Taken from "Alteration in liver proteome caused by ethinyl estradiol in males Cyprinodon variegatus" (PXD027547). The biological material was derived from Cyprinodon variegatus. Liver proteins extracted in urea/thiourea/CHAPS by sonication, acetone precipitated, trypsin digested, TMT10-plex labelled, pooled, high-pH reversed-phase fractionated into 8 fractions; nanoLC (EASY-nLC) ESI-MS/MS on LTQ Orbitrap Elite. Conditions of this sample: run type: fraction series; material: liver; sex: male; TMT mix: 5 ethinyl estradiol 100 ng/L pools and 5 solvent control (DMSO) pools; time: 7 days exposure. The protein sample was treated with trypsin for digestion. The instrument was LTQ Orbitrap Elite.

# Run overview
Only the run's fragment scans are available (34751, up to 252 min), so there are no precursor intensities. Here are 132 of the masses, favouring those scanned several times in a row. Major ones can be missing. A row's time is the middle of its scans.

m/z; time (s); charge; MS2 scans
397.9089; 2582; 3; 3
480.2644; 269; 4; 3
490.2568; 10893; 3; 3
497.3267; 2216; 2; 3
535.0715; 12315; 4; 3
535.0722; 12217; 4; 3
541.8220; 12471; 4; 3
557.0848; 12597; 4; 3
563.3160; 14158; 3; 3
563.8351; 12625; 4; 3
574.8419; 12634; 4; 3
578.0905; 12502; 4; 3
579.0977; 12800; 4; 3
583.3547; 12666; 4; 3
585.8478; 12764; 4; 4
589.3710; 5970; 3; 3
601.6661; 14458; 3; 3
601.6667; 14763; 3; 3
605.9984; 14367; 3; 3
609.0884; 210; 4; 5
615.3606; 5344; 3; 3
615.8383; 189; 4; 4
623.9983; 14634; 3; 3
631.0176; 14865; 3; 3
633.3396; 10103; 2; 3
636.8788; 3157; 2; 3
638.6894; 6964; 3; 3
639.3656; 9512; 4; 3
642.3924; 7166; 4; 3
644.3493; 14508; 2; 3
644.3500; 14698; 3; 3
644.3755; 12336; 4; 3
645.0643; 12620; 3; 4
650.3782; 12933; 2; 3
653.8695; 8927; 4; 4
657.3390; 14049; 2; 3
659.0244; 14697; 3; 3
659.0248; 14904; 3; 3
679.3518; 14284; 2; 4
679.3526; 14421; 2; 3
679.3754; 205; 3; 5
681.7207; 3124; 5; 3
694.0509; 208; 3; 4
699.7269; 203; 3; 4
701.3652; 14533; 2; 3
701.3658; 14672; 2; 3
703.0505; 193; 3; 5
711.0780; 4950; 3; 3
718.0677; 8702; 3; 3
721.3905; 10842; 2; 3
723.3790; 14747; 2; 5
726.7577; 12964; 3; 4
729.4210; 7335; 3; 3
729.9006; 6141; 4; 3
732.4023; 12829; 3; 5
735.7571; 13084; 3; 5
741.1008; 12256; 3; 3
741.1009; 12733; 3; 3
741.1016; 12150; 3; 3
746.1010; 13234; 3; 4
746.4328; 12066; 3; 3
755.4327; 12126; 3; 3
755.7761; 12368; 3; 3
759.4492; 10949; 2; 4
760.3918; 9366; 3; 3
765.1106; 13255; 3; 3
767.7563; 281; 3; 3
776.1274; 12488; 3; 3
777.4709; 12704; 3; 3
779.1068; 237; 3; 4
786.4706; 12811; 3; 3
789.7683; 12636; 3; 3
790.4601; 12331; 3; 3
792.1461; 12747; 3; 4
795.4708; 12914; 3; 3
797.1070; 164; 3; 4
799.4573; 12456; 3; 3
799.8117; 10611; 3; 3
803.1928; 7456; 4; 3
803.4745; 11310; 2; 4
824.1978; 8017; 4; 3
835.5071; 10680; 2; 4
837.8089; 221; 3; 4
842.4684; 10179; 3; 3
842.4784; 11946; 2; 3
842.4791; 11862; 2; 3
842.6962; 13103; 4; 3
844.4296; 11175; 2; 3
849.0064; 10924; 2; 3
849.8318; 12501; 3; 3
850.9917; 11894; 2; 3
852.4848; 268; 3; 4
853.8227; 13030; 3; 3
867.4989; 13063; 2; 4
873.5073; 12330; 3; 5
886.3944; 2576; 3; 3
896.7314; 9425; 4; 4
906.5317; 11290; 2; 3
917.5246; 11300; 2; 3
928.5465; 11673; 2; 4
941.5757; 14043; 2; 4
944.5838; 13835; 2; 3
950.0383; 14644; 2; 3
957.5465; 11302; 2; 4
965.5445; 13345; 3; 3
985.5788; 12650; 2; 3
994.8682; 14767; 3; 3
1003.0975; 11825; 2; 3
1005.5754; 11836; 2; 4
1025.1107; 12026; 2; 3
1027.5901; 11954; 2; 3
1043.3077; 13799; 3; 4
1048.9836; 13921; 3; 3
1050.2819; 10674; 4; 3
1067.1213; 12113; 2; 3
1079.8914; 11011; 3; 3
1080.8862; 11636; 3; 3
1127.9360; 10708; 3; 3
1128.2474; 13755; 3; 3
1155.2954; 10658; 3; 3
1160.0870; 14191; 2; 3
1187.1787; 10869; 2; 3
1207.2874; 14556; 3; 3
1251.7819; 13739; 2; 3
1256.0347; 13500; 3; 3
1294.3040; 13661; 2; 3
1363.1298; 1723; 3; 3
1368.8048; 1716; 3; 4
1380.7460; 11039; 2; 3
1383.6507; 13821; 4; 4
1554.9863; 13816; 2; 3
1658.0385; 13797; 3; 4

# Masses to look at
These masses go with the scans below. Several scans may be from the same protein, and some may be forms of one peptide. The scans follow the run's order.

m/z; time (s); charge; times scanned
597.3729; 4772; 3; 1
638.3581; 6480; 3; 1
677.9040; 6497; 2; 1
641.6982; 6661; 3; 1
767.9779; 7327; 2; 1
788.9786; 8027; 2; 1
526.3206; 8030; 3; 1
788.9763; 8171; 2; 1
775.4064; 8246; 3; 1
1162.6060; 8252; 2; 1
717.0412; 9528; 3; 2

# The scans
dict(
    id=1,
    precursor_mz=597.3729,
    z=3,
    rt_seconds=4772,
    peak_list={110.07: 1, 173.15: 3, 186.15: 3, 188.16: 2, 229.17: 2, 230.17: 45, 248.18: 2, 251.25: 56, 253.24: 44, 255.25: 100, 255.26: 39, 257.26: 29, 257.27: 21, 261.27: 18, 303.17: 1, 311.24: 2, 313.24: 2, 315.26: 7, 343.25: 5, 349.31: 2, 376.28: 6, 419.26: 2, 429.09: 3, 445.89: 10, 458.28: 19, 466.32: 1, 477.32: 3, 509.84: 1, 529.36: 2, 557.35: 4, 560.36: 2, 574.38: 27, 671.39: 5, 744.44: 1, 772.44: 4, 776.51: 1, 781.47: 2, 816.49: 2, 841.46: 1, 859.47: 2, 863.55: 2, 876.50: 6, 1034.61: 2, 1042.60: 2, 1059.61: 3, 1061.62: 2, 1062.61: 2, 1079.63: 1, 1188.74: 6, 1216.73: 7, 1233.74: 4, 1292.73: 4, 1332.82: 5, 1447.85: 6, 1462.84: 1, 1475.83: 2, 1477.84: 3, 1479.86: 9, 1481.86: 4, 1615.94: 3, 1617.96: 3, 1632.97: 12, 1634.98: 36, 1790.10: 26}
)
Candidate: (tmt)-IDVNTSK(tmt)PTK(tmt) (confident)
Protein: a variant or close relative of Succinate dehydrogenase [ubiquinone] iron-sulfur subunit, mitochondrial (A0A3Q2DIZ9)
Fragment matches: 376.28 is y1, 477.32 is y2, 574.38 is y3, 466.32 is y4^2, 509.84 is y5^2, 560.36 is y6^2, 1332.82 is y8, 1447.85 is y9, 343.25 is b1, 458.28 is b2, 557.35 is b3, 671.39 is b4, 772.44 is b5, 859.47 is b6, 1216.73 is b7, 841.46 is b6-H2O, 315.26 is a1, 529.36 is a3, 744.44 is a5, 1188.74 is a7, 1790.10 is precursor, 230.17 is whole tag

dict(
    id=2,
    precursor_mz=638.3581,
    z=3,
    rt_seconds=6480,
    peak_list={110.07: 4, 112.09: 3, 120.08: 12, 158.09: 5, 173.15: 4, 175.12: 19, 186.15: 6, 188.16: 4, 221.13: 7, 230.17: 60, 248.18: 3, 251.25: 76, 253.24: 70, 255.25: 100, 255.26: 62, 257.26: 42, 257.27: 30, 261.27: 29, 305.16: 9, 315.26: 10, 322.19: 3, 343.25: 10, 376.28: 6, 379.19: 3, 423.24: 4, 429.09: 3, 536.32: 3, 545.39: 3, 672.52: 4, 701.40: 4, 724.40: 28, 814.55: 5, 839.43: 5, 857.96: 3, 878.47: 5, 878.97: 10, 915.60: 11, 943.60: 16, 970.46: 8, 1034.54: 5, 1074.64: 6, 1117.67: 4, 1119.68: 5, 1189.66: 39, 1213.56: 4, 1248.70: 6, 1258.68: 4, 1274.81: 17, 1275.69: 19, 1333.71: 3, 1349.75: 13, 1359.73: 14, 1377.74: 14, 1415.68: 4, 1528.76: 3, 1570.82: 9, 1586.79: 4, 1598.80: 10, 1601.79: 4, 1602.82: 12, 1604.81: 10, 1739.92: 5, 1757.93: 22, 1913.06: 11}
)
Candidate: (tmt)-IK(tmt)NEMDSTLTFR (confident)
Protein: Succinate dehydrogenase [ubiquinone] iron-sulfur subunit, mitochondrial (A0A3Q2DIZ9)
Fragment matches: 175.12 is y1, 322.19 is y2, 423.24 is y3, 536.32 is y4, 724.40 is y6, 839.43 is y7, 970.46 is y8, 1213.56 is y10, 1570.82 is y11, 343.25 is b1, 814.55 is b3, 943.60 is b4, 1074.64 is b5, 1189.66 is b6, 1377.74 is b8, 158.09 is y1-NH3, 305.16 is y2-NH3, 1258.68 is b7-H2O, 1359.73 is b8-H2O, 315.26 is a1, 672.52 is a2, 915.60 is a4, 1349.75 is a8, 1913.06 is precursor, 112.09 is imm(R-NH3), 120.08 is imm(F), 230.17 is whole tag

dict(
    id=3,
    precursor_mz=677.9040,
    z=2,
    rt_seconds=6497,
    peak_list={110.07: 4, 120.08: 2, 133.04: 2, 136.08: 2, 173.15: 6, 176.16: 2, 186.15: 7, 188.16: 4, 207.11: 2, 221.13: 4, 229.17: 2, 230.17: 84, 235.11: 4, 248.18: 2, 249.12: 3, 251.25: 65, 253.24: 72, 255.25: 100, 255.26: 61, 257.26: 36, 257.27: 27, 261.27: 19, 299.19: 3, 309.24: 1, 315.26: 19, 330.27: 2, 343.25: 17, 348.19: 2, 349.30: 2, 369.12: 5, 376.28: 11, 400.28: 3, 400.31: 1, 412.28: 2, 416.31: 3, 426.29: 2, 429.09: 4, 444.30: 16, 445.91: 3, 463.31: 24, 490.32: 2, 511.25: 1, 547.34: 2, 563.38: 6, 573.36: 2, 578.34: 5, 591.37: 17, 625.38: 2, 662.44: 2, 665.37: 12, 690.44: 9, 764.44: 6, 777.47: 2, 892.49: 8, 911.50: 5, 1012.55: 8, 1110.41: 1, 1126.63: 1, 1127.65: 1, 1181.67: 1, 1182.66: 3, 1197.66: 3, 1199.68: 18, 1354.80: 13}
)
Candidate: (tmt)-LTFVSDSK(tmt) (confident)
Protein: Lysosomal-associated membrane protein 2 (A0A3Q2CFV5)
Fragment matches: 376.28 is y1, 463.31 is y2, 578.34 is y3, 665.37 is y4, 764.44 is y5, 911.50 is y6, 1012.55 is y7, 343.25 is b1, 444.30 is b2, 591.37 is b3, 690.44 is b4, 777.47 is b5, 892.49 is b6, 426.29 is b2-H2O, 573.36 is b3-H2O, 315.26 is a1, 416.31 is a2, 563.38 is a3, 662.44 is a4, 1354.80 is precursor, 348.19 is int TFV, 120.08 is imm(F), 230.17 is whole tag

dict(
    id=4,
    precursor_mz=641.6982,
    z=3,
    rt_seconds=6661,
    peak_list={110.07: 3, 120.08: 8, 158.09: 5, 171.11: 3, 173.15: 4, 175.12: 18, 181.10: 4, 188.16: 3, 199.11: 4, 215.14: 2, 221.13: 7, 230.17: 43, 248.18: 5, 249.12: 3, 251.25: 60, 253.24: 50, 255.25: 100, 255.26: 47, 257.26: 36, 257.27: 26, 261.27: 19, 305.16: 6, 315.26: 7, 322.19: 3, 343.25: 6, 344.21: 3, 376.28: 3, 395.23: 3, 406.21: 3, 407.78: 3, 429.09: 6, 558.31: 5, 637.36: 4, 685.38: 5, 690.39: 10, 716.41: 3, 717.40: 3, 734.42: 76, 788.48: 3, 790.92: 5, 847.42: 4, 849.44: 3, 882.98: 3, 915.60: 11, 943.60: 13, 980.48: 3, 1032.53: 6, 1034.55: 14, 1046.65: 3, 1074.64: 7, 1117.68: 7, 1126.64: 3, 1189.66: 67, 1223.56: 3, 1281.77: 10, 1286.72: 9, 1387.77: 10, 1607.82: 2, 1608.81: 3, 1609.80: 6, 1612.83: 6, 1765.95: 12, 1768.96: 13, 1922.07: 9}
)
Candidate: (tmt)-IK(tmt)NEMDPTLTFR (confident)
Protein: a variant or close relative of Succinate dehydrogenase [ubiquinone] iron-sulfur subunit, mitochondrial (A0A3Q2DIZ9)
Fragment matches: 175.12 is y1, 322.19 is y2, 637.36 is y5, 734.42 is y6, 849.44 is y7, 980.48 is y8, 1223.56 is y10, 790.92 is y11^2, 343.25 is b1, 407.78 is b3^2, 943.60 is b4, 1074.64 is b5, 1189.66 is b6, 1286.72 is b7, 1387.77 is b8, 158.09 is y1-NH3, 305.16 is y2-NH3, 406.21 is y3-NH3, 716.41 is y6-H2O, 717.40 is y6-NH3, 685.38 is b8-H2O^2, 315.26 is a1, 915.60 is a4, 1046.65 is a5, 120.08 is imm(F), 230.17 is whole tag

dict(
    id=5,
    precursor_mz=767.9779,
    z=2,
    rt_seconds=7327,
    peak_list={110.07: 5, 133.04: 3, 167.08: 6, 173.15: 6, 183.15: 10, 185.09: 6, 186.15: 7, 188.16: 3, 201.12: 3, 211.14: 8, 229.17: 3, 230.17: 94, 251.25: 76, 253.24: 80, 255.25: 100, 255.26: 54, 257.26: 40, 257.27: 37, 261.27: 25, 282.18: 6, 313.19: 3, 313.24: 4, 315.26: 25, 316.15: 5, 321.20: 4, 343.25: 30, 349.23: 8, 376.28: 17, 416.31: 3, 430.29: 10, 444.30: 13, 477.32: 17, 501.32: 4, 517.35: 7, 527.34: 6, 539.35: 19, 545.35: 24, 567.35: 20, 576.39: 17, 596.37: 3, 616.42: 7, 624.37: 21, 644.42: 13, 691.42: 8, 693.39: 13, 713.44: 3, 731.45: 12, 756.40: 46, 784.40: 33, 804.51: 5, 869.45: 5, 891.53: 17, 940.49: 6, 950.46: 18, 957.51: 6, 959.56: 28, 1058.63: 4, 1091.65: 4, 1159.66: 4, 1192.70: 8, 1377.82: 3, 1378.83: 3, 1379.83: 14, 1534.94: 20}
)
Candidate: (tmt)-LTTVSLDVTK(tmt) (confident)
Protein: Dehydrogenase/reductase (SDR family) member 9 (A0A3Q2DN16)
Fragment matches: 376.28 is y1, 477.32 is y2, 576.39 is y3, 691.42 is y4, 804.51 is y5, 891.53 is y6, 1091.65 is y8, 1192.70 is y9, 343.25 is b1, 444.30 is b2, 545.35 is b3, 644.42 is b4, 731.45 is b5, 959.56 is b7, 1058.63 is b8, 527.34 is b3-H2O, 713.44 is b5-H2O, 315.26 is a1, 416.31 is a2, 517.35 is a3, 616.42 is a4, 1534.94 is precursor, 316.15 is int SLD, 230.17 is whole tag

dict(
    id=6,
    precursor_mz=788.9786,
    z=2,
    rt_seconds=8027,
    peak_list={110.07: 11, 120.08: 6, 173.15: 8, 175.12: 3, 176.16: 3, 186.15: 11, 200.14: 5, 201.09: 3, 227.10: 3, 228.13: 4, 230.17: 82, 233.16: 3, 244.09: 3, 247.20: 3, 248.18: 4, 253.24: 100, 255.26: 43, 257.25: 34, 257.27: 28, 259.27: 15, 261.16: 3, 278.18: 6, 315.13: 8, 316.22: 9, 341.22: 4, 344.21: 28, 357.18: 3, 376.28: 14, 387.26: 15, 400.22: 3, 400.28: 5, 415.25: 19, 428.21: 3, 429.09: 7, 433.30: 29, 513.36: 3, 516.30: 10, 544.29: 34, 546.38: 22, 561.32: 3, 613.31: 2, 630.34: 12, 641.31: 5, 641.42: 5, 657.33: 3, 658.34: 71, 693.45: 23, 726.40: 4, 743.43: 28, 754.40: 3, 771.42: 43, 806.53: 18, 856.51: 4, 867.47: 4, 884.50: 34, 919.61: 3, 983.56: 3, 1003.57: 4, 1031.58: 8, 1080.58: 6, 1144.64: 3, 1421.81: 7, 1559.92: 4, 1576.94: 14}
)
Candidate: (tmt)-NAENILFIGK(tmt) (tentative) or (tmt)-NAENLLFIGK(tmt) (tentative)
Protein: Thyroxine-binding globulin (A0A3Q2DYE0)
Fragment matches (first sequence): 376.28 is y1, 433.30 is y2, 546.38 is y3, 693.45 is y4, 806.53 is y5, 919.61 is y6, 344.21 is b1, 415.25 is b2, 544.29 is b3, 658.34 is b4, 771.42 is b5, 884.50 is b6, 1031.58 is b7, 641.31 is b4-NH3, 754.40 is b5-NH3, 867.47 is b6-NH3, 316.22 is a1, 387.26 is a2, 516.30 is a3, 630.34 is a4, 743.43 is a5, 856.51 is a6, 1003.57 is a7, 1576.94 is precursor, 200.14 is int NI-CO, 201.09 is int AE, 228.13 is int NI, 233.16 is int LF-CO, 244.09 is int EN, 261.16 is int LF, 315.13 is int AEN, 341.22 is int NIL, 357.18 is int ENI, 428.21 is int AENI, 120.08 is imm(F), 230.17 is whole tag

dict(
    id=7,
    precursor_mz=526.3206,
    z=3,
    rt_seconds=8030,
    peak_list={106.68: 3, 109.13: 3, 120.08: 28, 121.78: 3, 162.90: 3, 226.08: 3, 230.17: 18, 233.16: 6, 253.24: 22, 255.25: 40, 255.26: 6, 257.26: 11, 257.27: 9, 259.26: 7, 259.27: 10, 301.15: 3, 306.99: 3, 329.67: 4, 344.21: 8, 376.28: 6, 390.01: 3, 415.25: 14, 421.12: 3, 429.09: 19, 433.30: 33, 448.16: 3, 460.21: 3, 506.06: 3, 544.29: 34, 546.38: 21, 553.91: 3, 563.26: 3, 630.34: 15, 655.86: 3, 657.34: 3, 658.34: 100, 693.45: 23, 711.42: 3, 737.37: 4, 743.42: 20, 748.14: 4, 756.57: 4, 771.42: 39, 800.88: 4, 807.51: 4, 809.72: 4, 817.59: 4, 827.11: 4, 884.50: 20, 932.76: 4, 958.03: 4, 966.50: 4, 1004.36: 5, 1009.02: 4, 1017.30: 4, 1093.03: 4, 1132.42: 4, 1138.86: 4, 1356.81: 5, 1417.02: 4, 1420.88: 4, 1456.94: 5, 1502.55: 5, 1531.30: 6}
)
Candidate: (tmt)-NAENILFIGK(tmt) (tentative) or (tmt)-NAENLLFIGK(tmt) (tentative)
Protein: Thyroxine-binding globulin (A0A3Q2DYE0)
Fragment matches (first sequence): 376.28 is y1, 433.30 is y2, 546.38 is y3, 693.45 is y4, 344.21 is b1, 415.25 is b2, 544.29 is b3, 658.34 is b4, 771.42 is b5, 884.50 is b6, 630.34 is a4, 743.42 is a5, 120.08 is imm(F), 230.17 is whole tag

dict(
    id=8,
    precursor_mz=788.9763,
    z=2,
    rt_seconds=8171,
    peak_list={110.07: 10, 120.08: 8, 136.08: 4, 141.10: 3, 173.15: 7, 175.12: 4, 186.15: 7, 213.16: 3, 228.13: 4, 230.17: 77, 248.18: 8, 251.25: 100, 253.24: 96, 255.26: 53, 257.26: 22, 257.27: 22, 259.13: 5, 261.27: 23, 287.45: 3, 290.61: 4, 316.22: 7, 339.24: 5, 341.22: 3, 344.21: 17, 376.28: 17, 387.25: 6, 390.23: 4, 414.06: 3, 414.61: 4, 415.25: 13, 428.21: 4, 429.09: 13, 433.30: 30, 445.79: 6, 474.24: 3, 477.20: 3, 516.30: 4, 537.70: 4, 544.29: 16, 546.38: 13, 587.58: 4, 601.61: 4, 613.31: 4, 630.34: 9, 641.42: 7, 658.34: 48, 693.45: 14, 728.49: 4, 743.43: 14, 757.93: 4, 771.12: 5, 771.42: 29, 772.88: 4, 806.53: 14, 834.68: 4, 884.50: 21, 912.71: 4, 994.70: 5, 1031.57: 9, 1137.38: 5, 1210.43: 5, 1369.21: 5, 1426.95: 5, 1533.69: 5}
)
Candidate: (tmt)-NAENILFIGK(tmt) (tentative) or (tmt)-NAENLLFIGK(tmt) (tentative)
Protein: Thyroxine-binding globulin (A0A3Q2DYE0)
Fragment matches (first sequence): 376.28 is y1, 433.30 is y2, 546.38 is y3, 693.45 is y4, 806.53 is y5, 344.21 is b1, 415.25 is b2, 544.29 is b3, 658.34 is b4, 771.42 is b5, 884.50 is b6, 1031.57 is b7, 316.22 is a1, 387.25 is a2, 516.30 is a3, 630.34 is a4, 743.43 is a5, 341.22 is int NIL, 428.21 is int AENI, 120.08 is imm(F), 230.17 is whole tag

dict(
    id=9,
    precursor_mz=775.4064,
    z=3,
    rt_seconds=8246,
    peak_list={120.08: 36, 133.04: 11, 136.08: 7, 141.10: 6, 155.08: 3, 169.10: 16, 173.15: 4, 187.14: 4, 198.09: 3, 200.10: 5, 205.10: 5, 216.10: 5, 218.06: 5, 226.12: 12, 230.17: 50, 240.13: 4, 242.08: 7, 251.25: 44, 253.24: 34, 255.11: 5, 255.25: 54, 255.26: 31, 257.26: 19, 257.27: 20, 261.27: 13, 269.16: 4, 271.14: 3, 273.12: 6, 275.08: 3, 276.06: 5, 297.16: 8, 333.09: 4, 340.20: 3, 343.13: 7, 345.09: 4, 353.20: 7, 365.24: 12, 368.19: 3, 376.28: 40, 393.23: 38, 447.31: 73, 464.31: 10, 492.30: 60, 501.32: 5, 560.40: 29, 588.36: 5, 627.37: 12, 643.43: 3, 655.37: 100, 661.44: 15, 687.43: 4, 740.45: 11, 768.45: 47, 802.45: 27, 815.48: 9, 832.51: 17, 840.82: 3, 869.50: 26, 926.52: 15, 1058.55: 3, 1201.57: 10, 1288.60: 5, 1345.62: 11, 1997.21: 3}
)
Candidate: (tmt)-YVYITGC(cam)DSGFGNTLAK(tmt) (confident)
Protein: Dehydrogenase/reductase (SDR family) member 9 (A0A3Q2DN16)
Fragment matches: 376.28 is y1, 447.31 is y2, 560.40 is y3, 661.44 is y4, 832.51 is y6, 393.23 is b1, 492.30 is b2, 655.37 is b3, 768.45 is b4, 869.50 is b5, 926.52 is b6, 1201.57 is b8, 1288.60 is b9, 1345.62 is b10, 643.43 is y4-H2O, 815.48 is y6-NH3, 365.24 is a1, 464.31 is a2, 627.37 is a3, 740.45 is a4, 198.09 is int NT-H2O, 205.10 is int GF, 216.10 is int NT, 218.06 is int GC(cam), 255.11 is int GNT-H2O, 273.12 is int GNT, 276.06 is int C(cam)D, 333.09 is int GC(cam)D, 120.08 is imm(F), 133.04 is imm(C(cam)), 136.08 is imm(Y), 230.17 is whole tag

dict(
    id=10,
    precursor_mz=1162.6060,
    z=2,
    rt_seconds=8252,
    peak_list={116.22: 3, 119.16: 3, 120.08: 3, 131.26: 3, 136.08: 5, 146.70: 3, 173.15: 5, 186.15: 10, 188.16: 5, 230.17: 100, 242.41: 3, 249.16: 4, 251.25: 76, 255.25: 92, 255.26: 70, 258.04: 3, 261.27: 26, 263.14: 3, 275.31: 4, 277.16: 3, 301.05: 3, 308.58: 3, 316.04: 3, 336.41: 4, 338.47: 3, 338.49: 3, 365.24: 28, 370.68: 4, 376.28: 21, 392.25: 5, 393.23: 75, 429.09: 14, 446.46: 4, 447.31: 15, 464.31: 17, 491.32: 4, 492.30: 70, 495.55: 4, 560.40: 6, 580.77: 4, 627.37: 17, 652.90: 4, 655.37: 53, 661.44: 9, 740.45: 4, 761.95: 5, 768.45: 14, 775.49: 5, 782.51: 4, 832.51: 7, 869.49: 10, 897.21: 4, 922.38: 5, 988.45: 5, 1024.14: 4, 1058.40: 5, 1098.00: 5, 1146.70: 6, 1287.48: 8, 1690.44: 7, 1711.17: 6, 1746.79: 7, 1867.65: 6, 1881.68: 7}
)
Same neutral mass as scan 9, at another charge and at about the same time. Shared peaks include that scan's b3, b4, b5, y1, y2, y3, y4 and y6.
Candidate: (tmt)-YVYITGC(cam)DSGFGNTLAK(tmt) (confident)
Protein: Dehydrogenase/reductase (SDR family) member 9 (A0A3Q2DN16)
Fragment matches: 376.28 is y1, 447.31 is y2, 560.40 is y3, 661.44 is y4, 775.49 is y5, 832.51 is y6, 393.23 is b1, 492.30 is b2, 655.37 is b3, 768.45 is b4, 869.49 is b5, 1746.79 is b14-H2O, 365.24 is a1, 464.31 is a2, 627.37 is a3, 740.45 is a4, 120.08 is imm(F), 136.08 is imm(Y), 230.17 is whole tag

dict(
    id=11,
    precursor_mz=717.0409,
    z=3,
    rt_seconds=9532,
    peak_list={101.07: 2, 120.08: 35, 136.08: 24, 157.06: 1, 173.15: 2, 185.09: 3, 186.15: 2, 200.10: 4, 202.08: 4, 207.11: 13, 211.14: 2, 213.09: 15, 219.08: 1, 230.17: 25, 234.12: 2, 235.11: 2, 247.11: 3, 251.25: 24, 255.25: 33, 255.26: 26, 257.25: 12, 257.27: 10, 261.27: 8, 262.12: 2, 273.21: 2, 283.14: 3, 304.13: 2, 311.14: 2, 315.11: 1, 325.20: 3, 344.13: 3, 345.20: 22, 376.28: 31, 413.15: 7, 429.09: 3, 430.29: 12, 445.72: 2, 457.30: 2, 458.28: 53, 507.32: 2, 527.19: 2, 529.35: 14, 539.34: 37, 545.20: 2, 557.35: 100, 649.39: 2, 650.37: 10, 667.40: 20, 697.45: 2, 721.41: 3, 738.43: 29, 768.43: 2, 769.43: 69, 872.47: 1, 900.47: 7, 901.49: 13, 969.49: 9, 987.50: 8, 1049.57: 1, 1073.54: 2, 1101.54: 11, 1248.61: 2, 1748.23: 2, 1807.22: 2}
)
Candidate: (tmt)-DLVPDMSNFYAQYK(tmt) (confident)
Protein: Succinate dehydrogenase [ubiquinone] iron-sulfur subunit, mitochondrial (A0A3Q2DIZ9)
Fragment matches: 376.28 is y1, 539.34 is y2, 667.40 is y3, 738.43 is y4, 901.49 is y5, 345.20 is b1, 458.28 is b2, 557.35 is b3, 769.43 is b5, 900.47 is b6, 987.50 is b7, 1101.54 is b8, 1248.61 is b9, 649.39 is y3-H2O, 650.37 is y3-NH3, 721.41 is y4-NH3, 969.49 is b7-H2O, 430.29 is a2, 529.35 is a3, 872.47 is a6, 1073.54 is a8, 185.09 is int PD-CO, 200.10 is int AQ, 202.08 is int SN, 207.11 is int YA-CO, 213.09 is int PD, 219.08 is int MS, 234.12 is int NF-CO, 235.11 is int YA, 262.12 is int NF, 283.14 is int FY-CO, 311.14 is int FY, 344.13 is int PDM, 545.20 is int PDMSN, 101.07 is imm(Q), 120.08 is imm(F), 136.08 is imm(Y), 230.17 is whole tag

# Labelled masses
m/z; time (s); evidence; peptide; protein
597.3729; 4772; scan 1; (tmt)-IDVNTSK(tmt)PTK(tmt); a variant or close relative of Succinate dehydrogenase [ubiquinone] iron-sulfur subunit, mitochondrial (A0A3Q2DIZ9)
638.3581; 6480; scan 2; (tmt)-IK(tmt)NEMDSTLTFR; Succinate dehydrogenase [ubiquinone] iron-sulfur subunit, mitochondrial (A0A3Q2DIZ9)
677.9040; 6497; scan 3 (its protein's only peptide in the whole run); (tmt)-LTFVSDSK(tmt); Lysosomal-associated membrane protein 2 (A0A3Q2CFV5) (rests on one peptide)
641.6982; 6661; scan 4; (tmt)-IK(tmt)NEMDPTLTFR; a variant or close relative of Succinate dehydrogenase [ubiquinone] iron-sulfur subunit, mitochondrial (A0A3Q2DIZ9)
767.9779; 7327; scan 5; (tmt)-LTTVSLDVTK(tmt); Dehydrogenase/reductase (SDR family) member 9 (A0A3Q2DN16)
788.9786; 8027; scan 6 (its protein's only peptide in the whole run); (tmt)-NAENILFIGK(tmt) (I or L uncertain); Thyroxine-binding globulin (A0A3Q2DYE0) (rests on one peptide)
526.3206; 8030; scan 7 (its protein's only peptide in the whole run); (tmt)-NAENILFIGK(tmt) (I or L uncertain); Thyroxine-binding globulin (A0A3Q2DYE0) (rests on one peptide)
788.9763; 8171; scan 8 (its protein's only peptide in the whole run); (tmt)-NAENILFIGK(tmt) (I or L uncertain); Thyroxine-binding globulin (A0A3Q2DYE0) (rests on one peptide)
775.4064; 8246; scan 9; (tmt)-YVYITGC(cam)DSGFGNTLAK(tmt); Dehydrogenase/reductase (SDR family) member 9 (A0A3Q2DN16)
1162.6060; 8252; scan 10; (tmt)-YVYITGC(cam)DSGFGNTLAK(tmt); Dehydrogenase/reductase (SDR family) member 9 (A0A3Q2DN16)
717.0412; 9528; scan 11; (tmt)-DLVPDMSNFYAQYK(tmt); Succinate dehydrogenase [ubiquinone] iron-sulfur subunit, mitochondrial (A0A3Q2DIZ9)

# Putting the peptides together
- Scans 1, 2, 4 and 11: 4 peptides of Succinate dehydrogenase [ubiquinone] iron-sulfur subunit, mitochondrial (A0A3Q2DIZ9) or of its close relatives.
- Scans 5, 9 and 10: 2 peptides of Dehydrogenase/reductase (SDR family) member 9 (A0A3Q2DN16). These scans cover residues 32-48 and 78-87 of its 320 residues.